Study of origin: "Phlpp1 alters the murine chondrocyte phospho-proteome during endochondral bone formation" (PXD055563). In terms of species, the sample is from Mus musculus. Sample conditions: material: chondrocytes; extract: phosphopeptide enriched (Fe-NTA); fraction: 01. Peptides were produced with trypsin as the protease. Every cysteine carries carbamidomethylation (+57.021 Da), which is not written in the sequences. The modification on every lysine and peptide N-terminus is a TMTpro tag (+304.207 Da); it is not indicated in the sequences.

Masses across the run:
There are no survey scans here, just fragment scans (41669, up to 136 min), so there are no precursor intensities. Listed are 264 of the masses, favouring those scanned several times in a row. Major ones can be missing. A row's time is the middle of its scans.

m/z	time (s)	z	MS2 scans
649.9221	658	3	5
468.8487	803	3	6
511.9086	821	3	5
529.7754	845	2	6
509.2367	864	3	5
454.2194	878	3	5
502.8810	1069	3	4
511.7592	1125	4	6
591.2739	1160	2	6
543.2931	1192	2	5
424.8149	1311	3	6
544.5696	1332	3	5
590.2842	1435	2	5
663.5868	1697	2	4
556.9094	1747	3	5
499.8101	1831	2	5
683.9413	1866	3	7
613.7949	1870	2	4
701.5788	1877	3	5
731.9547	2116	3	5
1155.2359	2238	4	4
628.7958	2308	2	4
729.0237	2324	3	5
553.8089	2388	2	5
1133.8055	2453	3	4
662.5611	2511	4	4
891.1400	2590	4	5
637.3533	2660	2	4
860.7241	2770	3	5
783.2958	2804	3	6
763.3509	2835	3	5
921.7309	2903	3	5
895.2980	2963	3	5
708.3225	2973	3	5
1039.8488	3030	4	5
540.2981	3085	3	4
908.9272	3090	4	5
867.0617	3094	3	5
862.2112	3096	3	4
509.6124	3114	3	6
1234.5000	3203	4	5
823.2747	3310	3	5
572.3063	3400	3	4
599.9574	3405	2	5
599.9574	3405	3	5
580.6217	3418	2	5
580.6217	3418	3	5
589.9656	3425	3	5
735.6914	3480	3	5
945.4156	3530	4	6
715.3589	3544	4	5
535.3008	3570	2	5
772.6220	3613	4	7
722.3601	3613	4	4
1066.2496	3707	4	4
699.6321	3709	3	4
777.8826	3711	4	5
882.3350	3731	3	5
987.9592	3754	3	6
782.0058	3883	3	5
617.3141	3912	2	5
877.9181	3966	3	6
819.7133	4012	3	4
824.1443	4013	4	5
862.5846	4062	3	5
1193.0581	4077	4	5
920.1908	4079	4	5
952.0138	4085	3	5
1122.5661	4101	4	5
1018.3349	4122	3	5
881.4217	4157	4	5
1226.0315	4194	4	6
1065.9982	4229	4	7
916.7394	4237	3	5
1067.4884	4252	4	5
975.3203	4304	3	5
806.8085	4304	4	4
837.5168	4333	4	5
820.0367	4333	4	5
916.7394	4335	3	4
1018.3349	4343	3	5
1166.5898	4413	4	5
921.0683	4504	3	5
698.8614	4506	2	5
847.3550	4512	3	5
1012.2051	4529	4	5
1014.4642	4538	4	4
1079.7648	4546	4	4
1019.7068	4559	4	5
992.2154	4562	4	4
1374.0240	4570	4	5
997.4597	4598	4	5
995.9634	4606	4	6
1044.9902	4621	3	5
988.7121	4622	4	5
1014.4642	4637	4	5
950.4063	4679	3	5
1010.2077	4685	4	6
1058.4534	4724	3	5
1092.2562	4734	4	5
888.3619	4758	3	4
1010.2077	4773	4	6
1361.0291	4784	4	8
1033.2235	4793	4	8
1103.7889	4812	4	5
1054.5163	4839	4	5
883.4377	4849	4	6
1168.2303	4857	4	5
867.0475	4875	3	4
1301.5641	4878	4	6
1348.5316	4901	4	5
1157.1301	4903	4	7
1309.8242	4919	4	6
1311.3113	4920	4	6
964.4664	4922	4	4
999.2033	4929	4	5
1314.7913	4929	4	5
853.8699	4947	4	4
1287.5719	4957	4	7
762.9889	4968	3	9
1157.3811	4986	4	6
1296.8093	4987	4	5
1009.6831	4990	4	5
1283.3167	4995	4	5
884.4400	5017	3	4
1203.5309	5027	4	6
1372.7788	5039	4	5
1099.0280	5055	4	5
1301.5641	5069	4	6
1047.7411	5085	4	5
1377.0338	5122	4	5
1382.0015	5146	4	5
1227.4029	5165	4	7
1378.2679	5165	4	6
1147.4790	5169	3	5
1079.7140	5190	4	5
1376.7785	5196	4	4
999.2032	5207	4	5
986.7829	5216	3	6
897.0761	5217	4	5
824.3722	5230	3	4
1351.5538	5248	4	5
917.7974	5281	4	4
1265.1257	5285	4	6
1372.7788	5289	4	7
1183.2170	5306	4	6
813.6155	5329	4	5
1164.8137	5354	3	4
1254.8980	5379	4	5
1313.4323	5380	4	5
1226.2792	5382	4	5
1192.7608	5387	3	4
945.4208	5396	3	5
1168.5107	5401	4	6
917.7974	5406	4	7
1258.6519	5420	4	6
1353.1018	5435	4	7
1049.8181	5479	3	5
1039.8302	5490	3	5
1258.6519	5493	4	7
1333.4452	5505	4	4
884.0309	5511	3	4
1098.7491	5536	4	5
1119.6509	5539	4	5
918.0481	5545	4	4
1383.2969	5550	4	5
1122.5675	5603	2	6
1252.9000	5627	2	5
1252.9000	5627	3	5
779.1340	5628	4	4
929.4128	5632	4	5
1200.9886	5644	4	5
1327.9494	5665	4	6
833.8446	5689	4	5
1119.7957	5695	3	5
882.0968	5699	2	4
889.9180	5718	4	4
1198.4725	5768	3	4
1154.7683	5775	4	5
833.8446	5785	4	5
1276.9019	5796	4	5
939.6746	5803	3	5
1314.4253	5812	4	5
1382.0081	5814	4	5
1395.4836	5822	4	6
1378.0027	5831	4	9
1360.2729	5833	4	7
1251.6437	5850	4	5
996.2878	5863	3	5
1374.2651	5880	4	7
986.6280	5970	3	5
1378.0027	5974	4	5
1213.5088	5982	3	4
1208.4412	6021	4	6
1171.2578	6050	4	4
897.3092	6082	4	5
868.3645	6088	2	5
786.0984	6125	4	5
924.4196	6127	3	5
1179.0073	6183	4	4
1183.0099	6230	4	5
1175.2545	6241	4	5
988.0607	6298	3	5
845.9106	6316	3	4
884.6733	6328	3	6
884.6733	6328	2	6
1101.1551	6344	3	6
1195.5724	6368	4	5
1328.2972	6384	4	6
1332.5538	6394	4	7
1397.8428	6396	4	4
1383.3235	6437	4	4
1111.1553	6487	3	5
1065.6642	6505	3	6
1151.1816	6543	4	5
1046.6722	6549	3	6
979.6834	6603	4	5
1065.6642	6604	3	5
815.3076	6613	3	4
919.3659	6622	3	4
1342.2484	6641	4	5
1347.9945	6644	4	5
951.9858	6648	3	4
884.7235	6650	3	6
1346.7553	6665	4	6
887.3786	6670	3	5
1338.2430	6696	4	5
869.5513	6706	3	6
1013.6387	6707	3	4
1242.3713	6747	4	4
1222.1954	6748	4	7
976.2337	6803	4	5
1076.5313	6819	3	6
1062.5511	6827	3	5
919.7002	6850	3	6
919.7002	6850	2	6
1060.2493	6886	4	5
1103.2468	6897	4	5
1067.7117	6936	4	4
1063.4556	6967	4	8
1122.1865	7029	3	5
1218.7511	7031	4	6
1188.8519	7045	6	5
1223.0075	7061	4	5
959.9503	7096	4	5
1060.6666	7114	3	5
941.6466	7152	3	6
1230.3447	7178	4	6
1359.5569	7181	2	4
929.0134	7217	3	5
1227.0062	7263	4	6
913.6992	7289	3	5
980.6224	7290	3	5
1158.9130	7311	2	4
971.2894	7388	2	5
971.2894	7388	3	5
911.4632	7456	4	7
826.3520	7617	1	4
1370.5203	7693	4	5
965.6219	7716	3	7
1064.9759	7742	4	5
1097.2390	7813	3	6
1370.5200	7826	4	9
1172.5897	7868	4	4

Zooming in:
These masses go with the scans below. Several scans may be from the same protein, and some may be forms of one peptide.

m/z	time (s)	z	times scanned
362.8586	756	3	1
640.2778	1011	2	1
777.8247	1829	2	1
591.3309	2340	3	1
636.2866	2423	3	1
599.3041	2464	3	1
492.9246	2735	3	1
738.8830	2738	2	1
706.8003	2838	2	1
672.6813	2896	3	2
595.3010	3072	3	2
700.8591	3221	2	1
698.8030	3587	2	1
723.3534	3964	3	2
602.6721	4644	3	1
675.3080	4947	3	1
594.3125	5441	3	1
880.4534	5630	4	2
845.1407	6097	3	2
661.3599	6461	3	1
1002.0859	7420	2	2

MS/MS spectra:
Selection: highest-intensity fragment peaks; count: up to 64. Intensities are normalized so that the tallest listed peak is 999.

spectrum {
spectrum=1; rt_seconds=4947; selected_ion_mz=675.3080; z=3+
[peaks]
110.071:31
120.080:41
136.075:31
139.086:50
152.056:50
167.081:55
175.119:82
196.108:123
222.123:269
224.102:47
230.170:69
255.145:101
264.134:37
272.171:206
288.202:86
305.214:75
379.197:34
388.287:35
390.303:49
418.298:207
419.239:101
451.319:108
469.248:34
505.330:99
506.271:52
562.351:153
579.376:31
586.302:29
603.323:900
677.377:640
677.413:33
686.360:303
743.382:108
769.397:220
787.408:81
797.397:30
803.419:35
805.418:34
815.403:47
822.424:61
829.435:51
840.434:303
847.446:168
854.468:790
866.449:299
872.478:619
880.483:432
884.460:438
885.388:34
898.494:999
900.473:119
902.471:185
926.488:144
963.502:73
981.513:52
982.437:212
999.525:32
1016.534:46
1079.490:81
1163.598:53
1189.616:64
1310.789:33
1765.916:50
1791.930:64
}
Top candidate: LSGDTS(+79.97)PPTT(+79.97)PSFPR, 0.85; alternatively LSGDT(+79.97)SPPTT(+79.97)PSFPR, 0.10
Marked peaks, assuming the first: 603.32 y_5 | 677.38 b_4 | 884.46 y_8-H3PO4 | 686.36 y_6-H3PO4 | 982.44 y_8 | 418.30 b_1 | 272.17 y_2 | 847.45 b_6-H3PO4 | 562.35 b_3 | 255.15 y_2-NH3 | 419.24 y_3 | 505.33 b_2 | 175.12 y_1 | 787.41 y_7-H3PO4 | 1079.49 y_9 | 305.21 intact tag | 981.51 y_9-H3PO4 | 506.27 y_4 | 390.30 a_1 | 120.08 F immonium | 885.39 y_7 | 586.30 y_5-NH3

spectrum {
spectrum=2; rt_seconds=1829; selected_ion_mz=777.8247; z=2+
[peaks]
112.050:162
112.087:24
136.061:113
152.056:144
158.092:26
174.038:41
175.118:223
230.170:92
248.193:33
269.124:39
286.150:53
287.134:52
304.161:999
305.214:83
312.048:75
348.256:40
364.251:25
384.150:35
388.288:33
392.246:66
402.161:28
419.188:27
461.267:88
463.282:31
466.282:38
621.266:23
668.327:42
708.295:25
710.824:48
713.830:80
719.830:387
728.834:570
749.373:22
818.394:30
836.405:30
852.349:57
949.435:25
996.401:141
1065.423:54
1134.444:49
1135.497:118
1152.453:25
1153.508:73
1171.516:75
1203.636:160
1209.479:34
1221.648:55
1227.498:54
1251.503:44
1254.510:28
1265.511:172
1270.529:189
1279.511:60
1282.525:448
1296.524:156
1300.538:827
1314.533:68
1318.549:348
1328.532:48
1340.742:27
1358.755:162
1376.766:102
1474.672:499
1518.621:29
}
Top candidate: SS(+79.97)GSGSSMADER, 0.95
Marked peaks: 304.16 y_2 | 728.83 precursor-H3PO4++ | 175.12 y_1 | 996.40 y_10 | 461.27 b_2-H3PO4 | 305.21 intact tag | 1153.51 b_10-H3PO4 | 392.25 b_1 | 852.35 y_8 | 1065.42 b_8 | 286.15 y_2-H2O | 287.13 y_2-NH3 | 836.41 b_7-H3PO4 | 402.16 y_3-NH3 | 419.19 y_3 | 158.09 y_1-NH3 | 708.30 y_6 | 364.25 a_1 | 112.09 R-NH3 immonium | 621.27 y_5 | 749.37 b_6-H3PO4

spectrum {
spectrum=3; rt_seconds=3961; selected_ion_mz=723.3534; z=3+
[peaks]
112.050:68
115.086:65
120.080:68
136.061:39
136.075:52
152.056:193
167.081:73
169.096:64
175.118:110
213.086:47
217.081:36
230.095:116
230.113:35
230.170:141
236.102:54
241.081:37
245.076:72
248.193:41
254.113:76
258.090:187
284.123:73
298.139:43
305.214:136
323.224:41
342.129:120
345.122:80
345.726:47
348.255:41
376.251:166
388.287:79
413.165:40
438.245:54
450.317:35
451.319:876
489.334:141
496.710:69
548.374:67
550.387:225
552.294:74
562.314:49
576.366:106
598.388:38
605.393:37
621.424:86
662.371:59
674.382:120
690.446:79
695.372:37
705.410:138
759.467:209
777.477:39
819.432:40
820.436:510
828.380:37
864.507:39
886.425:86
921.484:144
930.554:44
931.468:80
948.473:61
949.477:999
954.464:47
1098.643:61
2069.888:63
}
Top candidate: ALSEDEPCSSS(+79.97)AVK, 0.90; alternatively ALSEDEPCSS(+79.97)SAVK, 0.05
Marked peaks, assuming the first: 949.48 b_6 | 451.32 y_1 | 820.44 b_5 | 550.39 y_2 | 258.09 int. PC | 376.25 b_1 | 921.48 a_6 | 489.33 b_2 | 705.41 b_4 | 305.21 intact tag | 342.13 int. DEP | 230.10 int. PC-CO | 576.37 b_3 | 621.42 y_3 | 345.12 int. PCS | 931.47 b_6-H2O | 690.45 y_4-H3PO4 | 245.08 int. ED | 548.37 a_3 | 345.73 y_4-H3PO4++ | 348.26 a_1 | 864.51 y_6-H3PO4 | 777.48 y_5-H3PO4 | 217.08 int. SE

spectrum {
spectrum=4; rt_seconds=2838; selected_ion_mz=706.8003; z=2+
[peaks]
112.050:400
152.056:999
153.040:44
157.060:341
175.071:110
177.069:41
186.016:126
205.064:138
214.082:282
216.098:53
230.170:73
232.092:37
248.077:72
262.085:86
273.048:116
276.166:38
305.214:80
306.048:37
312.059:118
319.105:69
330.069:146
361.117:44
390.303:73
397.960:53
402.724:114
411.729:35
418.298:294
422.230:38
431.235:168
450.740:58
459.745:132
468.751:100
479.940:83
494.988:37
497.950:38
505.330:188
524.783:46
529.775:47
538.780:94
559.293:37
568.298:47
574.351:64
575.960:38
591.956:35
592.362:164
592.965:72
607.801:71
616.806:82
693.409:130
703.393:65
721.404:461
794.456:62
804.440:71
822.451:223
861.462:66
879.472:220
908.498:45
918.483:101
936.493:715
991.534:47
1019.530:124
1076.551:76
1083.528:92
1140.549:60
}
Top candidate: LSSETGGM(+15.99)GSS(+79.97), 0.90; alternatively LSSETGGM(+15.99)GS(+79.97)S, 0.10
Marked peaks, assuming the first: 936.49 b_7 | 721.40 b_4 | 418.30 b_1 | 822.45 b_5 | 879.47 b_6 | 505.33 b_2 | 592.36 b_3 | 330.07 y_3 | 205.06 int. GM(+15.99) | 693.41 a_4 | 186.02 y_1 | 1019.53 b_8-CH4SO | 312.06 y_3-H2O | 273.05 y_2 | 175.07 y_2-H3PO4 | 918.48 b_7-H2O | 1083.53 b_8 | 262.09 int. GGM(+15.99) | 305.21 intact tag | 1076.55 b_9-CH4SO | 390.30 a_1 | 804.44 b_5-H2O | 319.11 int. GGM(+15.99)G | 861.46 b_6-H2O | 703.39 b_4-H2O | 574.35 b_3-H2O | 794.46 a_5 | 1140.55 b_9 | 216.10 int. TGG | 908.50 a_7 | 177.07 int. GM(+15.99)-CO | 232.09 y_3-H3PO4

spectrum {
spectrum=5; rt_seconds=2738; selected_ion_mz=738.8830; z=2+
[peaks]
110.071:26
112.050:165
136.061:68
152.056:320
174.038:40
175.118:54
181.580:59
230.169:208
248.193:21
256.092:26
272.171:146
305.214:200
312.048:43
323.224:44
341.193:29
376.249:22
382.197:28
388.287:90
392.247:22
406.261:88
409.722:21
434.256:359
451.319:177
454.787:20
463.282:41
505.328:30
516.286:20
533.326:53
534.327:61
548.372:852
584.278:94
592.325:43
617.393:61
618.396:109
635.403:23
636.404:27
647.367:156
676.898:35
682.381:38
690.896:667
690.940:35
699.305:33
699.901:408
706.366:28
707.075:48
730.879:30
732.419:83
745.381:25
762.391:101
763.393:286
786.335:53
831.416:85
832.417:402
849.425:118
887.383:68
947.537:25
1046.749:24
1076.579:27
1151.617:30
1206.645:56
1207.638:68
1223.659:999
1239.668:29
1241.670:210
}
Top candidate: EVNDS(+79.97)PK, 0.99
Marked peaks: 548.37 y_2 | 434.26 b_1 | 305.21 intact tag | 451.32 y_1 | 647.37 b_3 | 762.39 b_4 | 406.26 a_1 | 831.42 b_5-H3PO4 | 732.42 y_4-H3PO4 | 617.39 y_3-H3PO4 | 533.33 b_2 | 505.33 a_2

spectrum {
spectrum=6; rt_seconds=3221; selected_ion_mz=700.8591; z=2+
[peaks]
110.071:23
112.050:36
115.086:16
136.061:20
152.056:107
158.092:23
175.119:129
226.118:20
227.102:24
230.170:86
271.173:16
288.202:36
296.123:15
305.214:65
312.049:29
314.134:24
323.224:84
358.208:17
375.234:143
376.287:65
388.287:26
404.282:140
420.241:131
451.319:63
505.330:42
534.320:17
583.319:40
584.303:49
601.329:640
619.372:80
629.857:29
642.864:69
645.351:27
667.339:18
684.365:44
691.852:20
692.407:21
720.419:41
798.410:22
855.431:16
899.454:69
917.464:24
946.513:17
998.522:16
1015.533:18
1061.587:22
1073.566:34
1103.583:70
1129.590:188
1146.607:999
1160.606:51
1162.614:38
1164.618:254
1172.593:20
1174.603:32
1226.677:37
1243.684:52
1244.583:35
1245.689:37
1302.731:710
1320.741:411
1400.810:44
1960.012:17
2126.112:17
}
Top candidate: VTNT(+79.97)PESLR, 0.99
Marked peaks: 601.33 y_5 | 375.23 y_3 | 404.28 b_1 | 175.12 y_1 | 619.37 b_3 | 899.45 y_8-H3PO4 | 305.21 intact tag | 376.29 a_1 | 584.30 y_5-NH3 | 684.37 y_6-H3PO4 | 505.33 b_2 | 583.32 y_5-H2O | 288.20 y_2 | 314.13 int. PES | 158.09 y_1-NH3 | 798.41 y_7-H3PO4 | 691.85 precursor-H2O++ | 1015.53 b_7-H3PO4 | 358.21 y_3-NH3 | 271.17 y_2-NH3 | 296.12 int. PES-H2O

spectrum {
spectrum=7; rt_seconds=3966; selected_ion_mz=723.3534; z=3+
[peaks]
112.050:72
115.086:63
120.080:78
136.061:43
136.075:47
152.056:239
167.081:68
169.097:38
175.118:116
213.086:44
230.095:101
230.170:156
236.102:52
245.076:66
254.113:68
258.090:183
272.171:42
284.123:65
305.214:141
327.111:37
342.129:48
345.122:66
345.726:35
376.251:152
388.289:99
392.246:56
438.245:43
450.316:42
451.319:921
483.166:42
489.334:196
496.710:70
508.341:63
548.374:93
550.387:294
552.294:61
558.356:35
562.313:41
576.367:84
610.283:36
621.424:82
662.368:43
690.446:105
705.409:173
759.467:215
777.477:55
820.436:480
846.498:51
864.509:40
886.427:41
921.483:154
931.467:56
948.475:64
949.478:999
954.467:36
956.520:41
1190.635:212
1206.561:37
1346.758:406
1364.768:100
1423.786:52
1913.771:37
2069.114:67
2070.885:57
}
The same precursor as scan 3 and at about the same time. The peaks in common include scan 3's b_2, b_3, b_4, b_5, b_6, y_1, y_2 and y_3.
Top candidate: ALSEDEPCSSS(+79.97)AVK, 0.90; alternatively ALSEDEPCSS(+79.97)SAVK, 0.05
Marked peaks, assuming the first: 949.48 b_6 | 451.32 y_1 | 820.44 b_5 | 550.39 y_2 | 489.33 b_2 | 258.09 int. PC | 705.41 b_4 | 921.48 a_6 | 376.25 b_1 | 305.21 intact tag | 690.45 y_4-H3PO4 | 230.10 int. PC-CO | 548.37 a_3 | 576.37 b_3 | 621.42 y_3 | 345.12 int. PCS | 245.08 int. ED | 931.47 b_6-H2O | 777.48 y_5-H3PO4 | 342.13 int. DEP | 864.51 y_6-H3PO4 | 327.11 int. PCS-H2O | 1206.56 b_8 | 610.28 y_8++ | 345.73 y_4-H3PO4++ | 558.36 b_3-H2O

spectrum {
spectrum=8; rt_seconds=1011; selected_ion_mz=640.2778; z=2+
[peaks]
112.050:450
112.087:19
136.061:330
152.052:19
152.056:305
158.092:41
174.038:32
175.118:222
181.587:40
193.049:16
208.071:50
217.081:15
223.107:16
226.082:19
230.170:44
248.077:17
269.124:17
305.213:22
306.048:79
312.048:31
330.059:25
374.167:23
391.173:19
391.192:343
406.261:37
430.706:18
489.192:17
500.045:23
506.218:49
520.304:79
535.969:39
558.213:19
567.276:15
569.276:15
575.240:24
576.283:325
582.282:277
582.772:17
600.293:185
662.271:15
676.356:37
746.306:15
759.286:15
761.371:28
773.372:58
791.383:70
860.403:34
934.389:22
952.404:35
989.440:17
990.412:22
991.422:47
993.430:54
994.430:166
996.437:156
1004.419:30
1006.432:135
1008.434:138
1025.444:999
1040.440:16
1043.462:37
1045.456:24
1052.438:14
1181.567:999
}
Top candidate: TNSS(+79.97)DSER, 0.65; alternatively TNS(+79.97)SDSER, 0.25
Marked peaks, assuming the first: 391.19 y_3 | 175.12 y_1 | 520.30 b_2 | 791.38 b_5-H3PO4 | 506.22 y_4 | 158.09 y_1-NH3 | 406.26 b_1 | 676.36 b_4-H3PO4 | 575.24 y_5-H3PO4 | 374.17 y_3-NH3 | 305.21 intact tag | 112.09 R-NH3 immonium | 489.19 y_4-NH3 | 662.27 y_6-H3PO4

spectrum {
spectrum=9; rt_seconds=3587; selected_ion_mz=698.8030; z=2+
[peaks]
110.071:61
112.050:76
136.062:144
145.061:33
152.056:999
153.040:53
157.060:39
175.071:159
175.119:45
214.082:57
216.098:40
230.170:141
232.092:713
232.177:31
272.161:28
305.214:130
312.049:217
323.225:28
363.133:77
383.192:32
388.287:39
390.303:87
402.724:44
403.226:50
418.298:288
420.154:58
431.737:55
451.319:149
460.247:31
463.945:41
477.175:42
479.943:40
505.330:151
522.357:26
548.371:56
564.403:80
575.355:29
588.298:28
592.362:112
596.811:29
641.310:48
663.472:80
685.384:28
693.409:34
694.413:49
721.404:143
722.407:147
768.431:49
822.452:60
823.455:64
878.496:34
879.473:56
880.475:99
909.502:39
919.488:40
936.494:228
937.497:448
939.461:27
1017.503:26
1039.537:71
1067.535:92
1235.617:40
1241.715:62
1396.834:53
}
Compared with scan 4, this peptide measures about 15.99 Da lighter. Recurring here: scan 4's b_1, b_2, b_3, b_4, b_5, b_6 and b_7. Shifted by that mass: that scan's b_8 to 1067.54.
Top candidate: LSSETGGMGS(+79.97)S, 0.60; alternatively LSSETGGMGSS(+79.97), 0.40
Marked peaks, assuming the first: 232.09 y_3-H3PO4 | 418.30 b_1 | 936.49 b_7 | 175.07 y_2-H3PO4 | 505.33 b_2 | 721.40 b_4 | 305.21 intact tag | 592.36 b_3 | 1067.54 b_8 | 390.30 a_1 | 363.13 y_4-H3PO4 | 1039.54 a_8 | 822.45 b_5 | 420.15 y_5-H3PO4 | 879.47 b_6 | 477.18 y_6-H3PO4 | 216.10 int. TGG | 693.41 a_4

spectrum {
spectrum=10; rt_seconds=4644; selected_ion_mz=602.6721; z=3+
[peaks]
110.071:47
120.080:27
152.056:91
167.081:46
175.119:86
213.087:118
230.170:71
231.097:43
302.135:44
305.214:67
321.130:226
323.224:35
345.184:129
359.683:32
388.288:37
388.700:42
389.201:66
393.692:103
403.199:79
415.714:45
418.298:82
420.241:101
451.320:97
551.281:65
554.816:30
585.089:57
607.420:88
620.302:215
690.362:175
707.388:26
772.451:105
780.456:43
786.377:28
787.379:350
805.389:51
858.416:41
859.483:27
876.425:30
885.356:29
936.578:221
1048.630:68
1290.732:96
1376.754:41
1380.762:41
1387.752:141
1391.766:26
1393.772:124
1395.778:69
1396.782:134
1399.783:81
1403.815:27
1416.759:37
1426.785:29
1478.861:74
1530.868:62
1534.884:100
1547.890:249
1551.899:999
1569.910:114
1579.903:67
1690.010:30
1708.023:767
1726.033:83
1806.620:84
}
Top candidate: LLS(+79.97)GDSIEKR, 0.90
Marked peaks: 936.58 y_5 | 772.45 b_5-H3PO4 | 1290.73 y_9-H3PO4 | 607.42 y_2 | 175.12 y_1 | 418.30 b_1 | 305.21 intact tag | 554.82 y_7++ | 859.48 b_6-H3PO4

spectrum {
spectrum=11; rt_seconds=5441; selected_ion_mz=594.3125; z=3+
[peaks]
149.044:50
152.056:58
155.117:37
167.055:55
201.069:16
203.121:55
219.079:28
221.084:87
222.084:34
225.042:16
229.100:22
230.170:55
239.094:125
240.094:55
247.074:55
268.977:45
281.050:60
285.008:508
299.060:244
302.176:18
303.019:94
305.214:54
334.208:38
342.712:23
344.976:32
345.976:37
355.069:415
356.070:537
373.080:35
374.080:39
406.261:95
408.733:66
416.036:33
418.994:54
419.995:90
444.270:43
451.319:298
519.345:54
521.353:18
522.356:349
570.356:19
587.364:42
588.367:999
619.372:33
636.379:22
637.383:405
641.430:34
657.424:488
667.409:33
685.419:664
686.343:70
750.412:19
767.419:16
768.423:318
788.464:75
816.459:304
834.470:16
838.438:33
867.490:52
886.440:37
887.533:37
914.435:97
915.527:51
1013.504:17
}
Top candidate: TIS(+79.97)PMVMDAK, 0.99
Marked peaks: 588.37 b_3-H3PO4 | 685.42 b_4-H3PO4 | 637.38 y_3 | 522.36 y_2 | 768.42 y_4 | 816.46 b_5-H3PO4 | 451.32 y_1 | 914.44 b_5 | 406.26 b_1 | 686.34 b_3 | 247.07 int. MD | 519.35 b_2 | 305.21 intact tag | 867.49 y_5 | 915.53 b_6-H3PO4 | 886.44 a_5 | 619.37 y_3-H2O | 219.08 int. MD-CO | 229.10 int. PM | 750.41 y_4-H2O | 1013.50 b_6

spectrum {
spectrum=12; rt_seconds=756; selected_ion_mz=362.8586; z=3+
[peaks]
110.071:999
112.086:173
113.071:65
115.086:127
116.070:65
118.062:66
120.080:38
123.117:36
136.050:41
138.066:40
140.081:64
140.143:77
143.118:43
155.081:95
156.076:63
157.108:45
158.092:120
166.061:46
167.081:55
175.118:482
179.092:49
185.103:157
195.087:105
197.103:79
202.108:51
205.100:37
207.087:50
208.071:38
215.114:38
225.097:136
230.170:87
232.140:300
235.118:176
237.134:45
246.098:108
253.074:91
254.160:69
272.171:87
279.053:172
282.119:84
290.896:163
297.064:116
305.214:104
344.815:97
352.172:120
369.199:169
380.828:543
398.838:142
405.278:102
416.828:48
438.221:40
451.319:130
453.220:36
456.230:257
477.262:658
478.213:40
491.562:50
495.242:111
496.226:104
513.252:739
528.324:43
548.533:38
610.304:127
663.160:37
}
Top candidate: GDPGSHGR, 0.99
Marked peaks: 110.07 H immonium | 513.25 y_5 | 477.26 b_2 | 175.12 y_1 | 232.14 y_2 | 456.23 y_4 | 112.09 R-NH3 immonium | 369.20 y_3 | 185.10 y_3++ | 225.10 int. SH | 610.30 y_6 | 352.17 y_3-NH3 | 158.09 y_1-NH3 | 495.24 y_5-H2O | 195.09 int. HG | 496.23 y_5-NH3 | 305.21 intact tag | 155.08 int. PG | 282.12 int. GSH | 197.10 int. SH-CO | 207.09 int. SH-H2O | 157.11 y_1-H2O | 438.22 y_4-H2O | 215.11 y_2-NH3

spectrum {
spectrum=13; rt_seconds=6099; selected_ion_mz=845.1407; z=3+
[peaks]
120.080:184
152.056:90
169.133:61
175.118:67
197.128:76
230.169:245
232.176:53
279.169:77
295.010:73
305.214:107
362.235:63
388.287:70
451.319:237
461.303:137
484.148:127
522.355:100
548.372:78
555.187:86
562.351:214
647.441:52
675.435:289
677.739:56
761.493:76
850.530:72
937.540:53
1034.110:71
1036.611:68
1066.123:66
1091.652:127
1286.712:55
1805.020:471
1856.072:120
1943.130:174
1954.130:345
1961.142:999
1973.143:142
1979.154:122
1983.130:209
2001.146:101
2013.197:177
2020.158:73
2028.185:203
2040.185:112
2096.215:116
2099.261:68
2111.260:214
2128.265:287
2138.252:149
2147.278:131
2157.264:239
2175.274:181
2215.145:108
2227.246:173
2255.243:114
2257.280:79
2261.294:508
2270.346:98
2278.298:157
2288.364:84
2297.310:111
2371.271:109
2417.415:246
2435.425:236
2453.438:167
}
Top candidate: GVTIPYRPKPSSS(+79.97)PVIF, 0.65; alternatively GVTIPYRPKPSS(+79.97)SPVIF, 0.20; alternatively GVTIPYRPKPS(+79.97)SSPVIF, 0.15
Marked peaks, assuming the first: 1961.14 b_13-H3PO4 | 675.44 b_4 | 2157.26 b_15-H3PO4 | 562.35 b_3 | 120.08 F immonium | 2227.25 a_15 | 461.30 b_2 | 1091.65 b_7 | 2255.24 b_15 | 305.21 intact tag | 2270.35 b_16-H3PO4 | 279.17 y_2 | 850.53 b_10-H2O++ | 362.24 b_1 | 937.54 y_14-H3PO4++ | 647.44 a_4

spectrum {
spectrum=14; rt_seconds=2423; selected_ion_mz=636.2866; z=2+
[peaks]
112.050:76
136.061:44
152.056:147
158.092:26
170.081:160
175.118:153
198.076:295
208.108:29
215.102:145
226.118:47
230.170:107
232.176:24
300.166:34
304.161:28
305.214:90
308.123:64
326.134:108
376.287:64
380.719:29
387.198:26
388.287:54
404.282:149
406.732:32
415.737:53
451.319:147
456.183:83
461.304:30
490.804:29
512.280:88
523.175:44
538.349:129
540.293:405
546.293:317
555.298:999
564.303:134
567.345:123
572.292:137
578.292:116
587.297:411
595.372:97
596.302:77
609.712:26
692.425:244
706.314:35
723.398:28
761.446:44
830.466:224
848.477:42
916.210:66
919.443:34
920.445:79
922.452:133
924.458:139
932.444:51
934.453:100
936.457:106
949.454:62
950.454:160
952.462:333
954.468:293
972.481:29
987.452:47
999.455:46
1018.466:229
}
Top candidate: VYSS(+79.97)M(+15.99)ER, 0.55; alternatively VYS(+79.97)SM(+15.99)ER, 0.30
Marked peaks, assuming the first: 587.30 precursor-H3PO4++ | 175.12 y_1 | 404.28 b_1 | 567.35 b_2 | 305.21 intact tag | 376.29 a_1 | 723.40 b_4-H3PO4 | 304.16 y_2 | 387.20 y_3-CH4SO | 158.09 y_1-NH3

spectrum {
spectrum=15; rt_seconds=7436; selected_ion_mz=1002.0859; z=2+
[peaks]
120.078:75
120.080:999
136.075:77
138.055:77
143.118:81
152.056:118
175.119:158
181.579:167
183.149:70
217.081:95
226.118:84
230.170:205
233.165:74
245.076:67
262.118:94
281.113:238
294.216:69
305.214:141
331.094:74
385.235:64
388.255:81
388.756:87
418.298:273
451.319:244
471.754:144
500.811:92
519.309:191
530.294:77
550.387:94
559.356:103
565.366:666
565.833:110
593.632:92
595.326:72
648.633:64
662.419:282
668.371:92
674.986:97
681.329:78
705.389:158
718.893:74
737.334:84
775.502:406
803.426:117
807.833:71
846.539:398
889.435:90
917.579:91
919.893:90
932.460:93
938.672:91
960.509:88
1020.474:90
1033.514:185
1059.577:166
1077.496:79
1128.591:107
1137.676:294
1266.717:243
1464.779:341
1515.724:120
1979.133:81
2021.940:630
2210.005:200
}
Top candidate: no peptide assigned

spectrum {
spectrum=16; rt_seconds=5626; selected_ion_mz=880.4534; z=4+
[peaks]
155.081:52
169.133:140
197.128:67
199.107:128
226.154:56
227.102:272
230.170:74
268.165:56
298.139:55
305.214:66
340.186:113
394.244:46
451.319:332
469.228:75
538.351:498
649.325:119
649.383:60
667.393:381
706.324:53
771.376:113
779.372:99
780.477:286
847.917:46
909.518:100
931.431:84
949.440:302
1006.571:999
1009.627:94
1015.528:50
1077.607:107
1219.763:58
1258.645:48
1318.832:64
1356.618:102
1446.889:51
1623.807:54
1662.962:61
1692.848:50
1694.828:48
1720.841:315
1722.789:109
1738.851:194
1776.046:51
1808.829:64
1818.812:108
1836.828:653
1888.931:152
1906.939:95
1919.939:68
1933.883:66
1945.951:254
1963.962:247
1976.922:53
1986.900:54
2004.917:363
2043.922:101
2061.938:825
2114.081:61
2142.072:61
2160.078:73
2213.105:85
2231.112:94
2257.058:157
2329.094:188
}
Top candidate: SEEETS(+79.97)PLVTHQNPAGPVAIAPELESK, 0.70; alternatively SEEET(+79.97)SPLVTHQNPAGPVAIAPELESK, 0.25
Marked peaks, assuming the first: 1006.57 y_6 | 2061.94 b_16 | 1836.83 b_13 | 538.35 y_2 | 667.39 y_3 | 2004.92 b_15 | 451.32 y_1 | 949.44 b_6-H3PO4 | 780.48 y_4 | 227.10 int. PE | 1963.96 b_16-H3PO4 | 1738.85 b_13-H3PO4 | 2329.09 b_19 | 169.13 int. PV-CO | 199.11 int. PE-CO | 340.19 int. PEL | 1722.79 b_12 | 1818.81 b_13-H2O | 1077.61 y_7 | 1356.62 b_9 | 2043.92 b_16-H2O | 909.52 y_5 | 779.37 b_4 | 1906.94 b_15-H3PO4 | 2231.11 b_19-H3PO4 | 469.23 int. PELE | 2160.08 b_18-H3PO4 | 197.13 int. PV | 305.21 intact tag | 1933.88 b_14 | 1808.83 a_13 | 649.38 y_3-H2O | 268.17 int. PVA | 298.14 int. APE | 1986.90 b_15-H2O | 1976.92 a_15 | 155.08 int. GP | 1258.65 b_9-H3PO4

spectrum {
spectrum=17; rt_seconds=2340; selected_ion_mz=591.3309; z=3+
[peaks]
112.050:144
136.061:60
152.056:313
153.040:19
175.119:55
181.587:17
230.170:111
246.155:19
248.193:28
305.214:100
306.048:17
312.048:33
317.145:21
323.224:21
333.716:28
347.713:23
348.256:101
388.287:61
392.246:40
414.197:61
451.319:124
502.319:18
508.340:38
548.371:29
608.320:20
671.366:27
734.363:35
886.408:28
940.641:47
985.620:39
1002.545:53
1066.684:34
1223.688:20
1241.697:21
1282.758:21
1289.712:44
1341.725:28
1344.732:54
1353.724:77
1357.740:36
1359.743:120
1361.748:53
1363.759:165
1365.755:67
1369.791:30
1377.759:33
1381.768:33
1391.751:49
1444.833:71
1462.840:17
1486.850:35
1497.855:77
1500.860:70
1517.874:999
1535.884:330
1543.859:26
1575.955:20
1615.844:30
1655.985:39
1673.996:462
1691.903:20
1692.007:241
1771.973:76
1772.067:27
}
Top candidate: SSEGS(+79.97)GKK, 0.90
Marked peaks: 451.32 y_1 | 305.21 intact tag | 1771.97 precursor | 940.64 y_3 | 392.25 b_1 | 734.36 b_5-H3PO4 | 1066.68 y_5-H3PO4 | 1282.76 y_7-H3PO4 | 608.32 b_3 | 1223.69 b_7-H3PO4

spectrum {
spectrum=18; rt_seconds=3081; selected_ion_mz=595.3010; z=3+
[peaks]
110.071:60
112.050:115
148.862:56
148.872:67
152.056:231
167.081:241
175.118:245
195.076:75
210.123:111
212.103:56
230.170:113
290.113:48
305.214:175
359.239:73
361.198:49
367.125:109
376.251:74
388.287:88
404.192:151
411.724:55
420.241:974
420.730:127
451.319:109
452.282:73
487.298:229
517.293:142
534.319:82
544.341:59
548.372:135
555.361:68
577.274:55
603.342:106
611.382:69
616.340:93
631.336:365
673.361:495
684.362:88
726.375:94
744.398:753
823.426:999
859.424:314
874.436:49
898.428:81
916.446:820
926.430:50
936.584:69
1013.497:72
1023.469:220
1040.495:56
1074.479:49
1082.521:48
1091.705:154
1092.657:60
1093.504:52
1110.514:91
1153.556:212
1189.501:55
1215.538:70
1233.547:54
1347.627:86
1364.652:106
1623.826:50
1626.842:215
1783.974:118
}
Top candidate: DPNAS(-18.01)PGDAGEQAIR, 0.75
Marked peaks: 420.24 b_1 | 916.45 y_9 | 744.40 y_7 | 673.36 y_6 | 631.34 b_3 | 859.42 y_8 | 175.12 y_1 | 167.08 int. S(-18.01)P | 487.30 y_4 | 1023.47 b_8-NH3 | 1153.56 y_12 | 305.21 intact tag | 517.29 b_2 | 603.34 a_3 | 1364.65 y_14 | 616.34 y_5 | 684.36 b_4-H2O | 1347.63 y_14-NH3 | 898.43 y_9-H2O | 359.24 y_3 | 1013.50 y_10 | 212.10 int. PN | 1040.50 b_8 | 1082.52 y_11

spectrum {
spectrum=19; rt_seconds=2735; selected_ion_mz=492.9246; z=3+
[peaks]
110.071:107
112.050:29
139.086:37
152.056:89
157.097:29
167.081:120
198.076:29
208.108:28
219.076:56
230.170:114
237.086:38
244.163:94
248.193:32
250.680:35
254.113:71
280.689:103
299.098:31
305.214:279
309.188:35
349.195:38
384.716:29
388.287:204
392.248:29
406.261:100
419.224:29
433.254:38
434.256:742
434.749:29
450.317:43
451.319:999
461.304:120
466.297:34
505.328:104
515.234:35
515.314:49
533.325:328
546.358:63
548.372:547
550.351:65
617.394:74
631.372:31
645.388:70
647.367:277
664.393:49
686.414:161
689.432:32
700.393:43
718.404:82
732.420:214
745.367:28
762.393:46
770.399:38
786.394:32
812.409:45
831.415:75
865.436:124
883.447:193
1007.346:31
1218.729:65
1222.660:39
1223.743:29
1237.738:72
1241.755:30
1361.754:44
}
The same neutral mass as scan 5, in a different charge state and at about the same time. Shared peaks include that scan's b_1, b_2, b_3, b_4, y_1 and y_2.
Top candidate: EVNDS(+79.97)PK, 0.99
Marked peaks: 451.32 y_1 | 434.26 b_1 | 548.37 y_2 | 533.33 b_2 | 305.21 intact tag | 647.37 b_3 | 732.42 y_4-H3PO4 | 505.33 a_2 | 406.26 a_1 | 831.42 b_5-H3PO4 | 617.39 y_3-H3PO4 | 515.31 b_2-H2O | 762.39 b_4 | 745.37 b_4-NH3

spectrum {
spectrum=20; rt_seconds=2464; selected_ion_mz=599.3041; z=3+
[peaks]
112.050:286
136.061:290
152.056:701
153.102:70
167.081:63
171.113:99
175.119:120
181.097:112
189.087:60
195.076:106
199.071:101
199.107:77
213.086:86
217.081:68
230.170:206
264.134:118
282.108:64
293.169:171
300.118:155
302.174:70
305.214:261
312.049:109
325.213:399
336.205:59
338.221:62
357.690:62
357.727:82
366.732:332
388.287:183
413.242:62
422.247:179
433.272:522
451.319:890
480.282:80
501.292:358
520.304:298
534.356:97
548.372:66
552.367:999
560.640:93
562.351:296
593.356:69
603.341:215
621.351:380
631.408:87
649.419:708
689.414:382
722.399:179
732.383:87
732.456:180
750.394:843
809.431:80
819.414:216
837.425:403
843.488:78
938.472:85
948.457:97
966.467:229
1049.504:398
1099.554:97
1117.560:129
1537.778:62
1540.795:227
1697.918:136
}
Top candidate: QSTESET(+79.97)PTK, 0.99
Marked peaks: 552.37 y_2 | 451.32 y_1 | 750.39 b_4 | 649.42 y_3 | 433.27 b_1 | 837.43 b_5 | 325.21 y_3++ | 1049.50 b_7-H3PO4 | 621.35 b_3 | 366.73 y_4-H3PO4++ | 520.30 b_2 | 305.21 intact tag | 966.47 b_6 | 819.41 b_5-H2O | 603.34 b_3-H2O | 732.46 y_4-H3PO4 | 722.40 a_4 | 181.10 int. PT-H2O | 199.07 int. ES-H2O | 171.11 int. PT-CO | 948.46 b_6-H2O | 534.36 y_2-H2O | 631.41 y_3-H2O | 732.38 b_4-H2O | 938.47 a_6 | 809.43 a_5 | 199.11 int. PT | 593.36 a_3 | 217.08 int. ES | 189.09 int. ST

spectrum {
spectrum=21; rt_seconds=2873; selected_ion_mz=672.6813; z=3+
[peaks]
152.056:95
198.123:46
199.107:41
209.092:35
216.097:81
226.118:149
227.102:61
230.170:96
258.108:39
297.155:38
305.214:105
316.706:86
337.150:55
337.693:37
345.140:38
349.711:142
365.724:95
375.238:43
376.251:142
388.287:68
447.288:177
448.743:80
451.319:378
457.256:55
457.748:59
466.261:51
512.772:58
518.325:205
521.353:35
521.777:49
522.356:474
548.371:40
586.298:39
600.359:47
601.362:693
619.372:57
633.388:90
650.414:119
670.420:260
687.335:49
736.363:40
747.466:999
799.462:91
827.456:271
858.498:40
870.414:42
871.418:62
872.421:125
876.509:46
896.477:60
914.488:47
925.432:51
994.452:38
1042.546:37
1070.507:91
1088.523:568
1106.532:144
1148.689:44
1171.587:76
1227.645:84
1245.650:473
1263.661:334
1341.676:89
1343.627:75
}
Top candidate: AAAT(+79.97)PESQEPQAK, 0.99
Marked peaks: 747.47 y_4 | 601.36 b_4-H3PO4 | 522.36 y_2 | 451.32 y_1 | 827.46 b_6-H3PO4 | 518.33 b_3 | 447.29 b_2 | 226.12 int. PQ | 376.25 b_1 | 650.41 y_3 | 305.21 intact tag | 365.72 y_4-NH3++ | 633.39 y_3-NH3 | 216.10 int. SQ | 1171.59 b_9-H3PO4 | 227.10 int. PE | 925.43 b_6 | 914.49 b_7-H3PO4 | 876.51 y_5 | 198.12 int. PQ-CO | 199.11 int. PE-CO | 858.50 y_5-H2O | 258.11 int. QE | 994.45 b_7-H2O | 345.14 int. ESQ | 297.16 int. PQA | 1042.55 b_8-H3PO4 | 209.09 int. PE-H2O

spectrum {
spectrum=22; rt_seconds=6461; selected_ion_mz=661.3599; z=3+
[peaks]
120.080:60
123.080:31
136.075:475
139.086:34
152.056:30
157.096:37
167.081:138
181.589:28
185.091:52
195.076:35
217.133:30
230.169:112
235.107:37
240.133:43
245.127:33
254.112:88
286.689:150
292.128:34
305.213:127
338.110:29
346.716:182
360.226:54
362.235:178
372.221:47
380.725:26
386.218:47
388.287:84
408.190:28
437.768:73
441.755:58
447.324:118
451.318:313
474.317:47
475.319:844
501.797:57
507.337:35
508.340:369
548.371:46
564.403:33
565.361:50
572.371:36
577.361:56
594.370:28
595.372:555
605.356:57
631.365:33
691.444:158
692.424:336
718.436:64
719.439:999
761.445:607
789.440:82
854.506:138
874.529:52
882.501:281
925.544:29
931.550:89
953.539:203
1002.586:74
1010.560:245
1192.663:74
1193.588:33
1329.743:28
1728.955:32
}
Top candidate: GLPFYAGLS(+79.97)PSGK, 0.99
Marked peaks: 719.44 b_4 | 475.32 b_2 | 761.45 y_5-H3PO4 | 595.37 y_3 | 136.08 Y immonium | 508.34 y_2 | 692.42 y_4 | 451.32 y_1 | 882.50 b_5 | 1010.56 b_7 | 953.54 b_6 | 346.72 y_4++ | 362.24 b_1 | 691.44 a_4 | 854.51 a_5 | 167.08 int. PS-H2O | 305.21 intact tag | 447.32 a_2 | 931.55 y_7-H3PO4 | 1192.66 b_9-H3PO4 | 1002.59 y_8-H3PO4 | 437.77 y_6-H3PO4++ | 120.08 F immonium | 501.80 y_8-H3PO4++ | 577.36 y_3-H2O | 874.53 y_6-H3PO4 | 185.09 int. PS | 235.11 int. YA | 157.10 int. PS-CO | 572.37 b_3 | 292.13 int. YAG | 245.13 int. PF | 217.13 int. PF-CO | 338.11 int. GLS(+79.97) | 925.54 a_6 | 408.19 int. PFY

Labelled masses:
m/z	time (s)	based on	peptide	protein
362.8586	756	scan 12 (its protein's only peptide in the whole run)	GDPGSHGR	Col5a2 (rests on one peptide)
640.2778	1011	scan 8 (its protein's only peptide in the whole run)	TNSS(+79.97)DSER (site uncertain)	Pacs1 (rests on one peptide)
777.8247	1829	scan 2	SS(+79.97)GSGSSMADER	Gab1
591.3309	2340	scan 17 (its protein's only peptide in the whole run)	SSEGS(+79.97)GKK	Plcb1 (rests on one peptide)
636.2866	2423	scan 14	VYSS(+79.97)M(+15.99)ER (site uncertain)	Mast2
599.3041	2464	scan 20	QSTESET(+79.97)PTK	Gab1
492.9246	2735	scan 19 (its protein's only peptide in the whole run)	EVNDS(+79.97)PK	Znf532 (rests on one peptide)
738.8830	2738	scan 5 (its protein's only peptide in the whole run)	EVNDS(+79.97)PK	Znf532 (rests on one peptide)
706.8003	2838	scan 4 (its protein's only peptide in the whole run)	LSSETGGM(+15.99)GSS(+79.97) (site uncertain)	Pcbp2 (rests on one peptide)
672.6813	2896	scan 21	AAAT(+79.97)PESQEPQAK	Marcksl1
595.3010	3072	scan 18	DPNAS(-18.01)PGDAGEQAIR (uncertain)	Vcl, if the peptide is right
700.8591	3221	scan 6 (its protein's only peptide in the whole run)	VTNT(+79.97)PESLR	Adam19 (rests on one peptide)
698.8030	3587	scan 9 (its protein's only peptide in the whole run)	LSSETGGMGS(+79.97)S (site uncertain)	Pcbp2 (rests on one peptide)
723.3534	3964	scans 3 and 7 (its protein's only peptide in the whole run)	ALSEDEPCSSS(+79.97)AVK (site uncertain)	Uhrf1 (or a close relative) (rests on one peptide)
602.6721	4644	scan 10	LLS(+79.97)GDSIEKR	Mast2
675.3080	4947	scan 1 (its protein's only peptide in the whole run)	LSGDTS(+79.97)PPTT(+79.97)PSFPR (site uncertain)	L3mbtl3 (rests on one peptide)
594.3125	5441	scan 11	TIS(+79.97)PMVMDAK	Vcl
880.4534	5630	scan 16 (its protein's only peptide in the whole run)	SEEETS(+79.97)PLVTHQNPAGPVAIAPELESK (site uncertain)	Slc1a4 (rests on one peptide)
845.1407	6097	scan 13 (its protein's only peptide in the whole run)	GVTIPYRPKPSSS(+79.97)PVIF (site uncertain)	Pcbp2 (rests on one peptide)
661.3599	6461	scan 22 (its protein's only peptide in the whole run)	GLPFYAGLS(+79.97)PSGK	Mga (rests on one peptide)
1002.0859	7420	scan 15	not assigned	-

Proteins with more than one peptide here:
- Scans 2 and 20: 2 peptides of GRB2-associated-binding protein 1 (Gab1, Q9QYY0). These scans cover residues 646-657 and 683-692 of its 695 residues.
- Scans 4, 9 and 13: 2 peptides of Poly(rC)-binding protein 2 (Pcbp2, Q61990). These scans cover residues 173-189 and 352-362 of its 362 residues.
- Scans 10 and 14: 2 peptides of Microtubule-associated serine/threonine-protein kinase 2 (Mast2, Q60592). These scans cover residues 793-799 and 968-977 of its 1734 residues.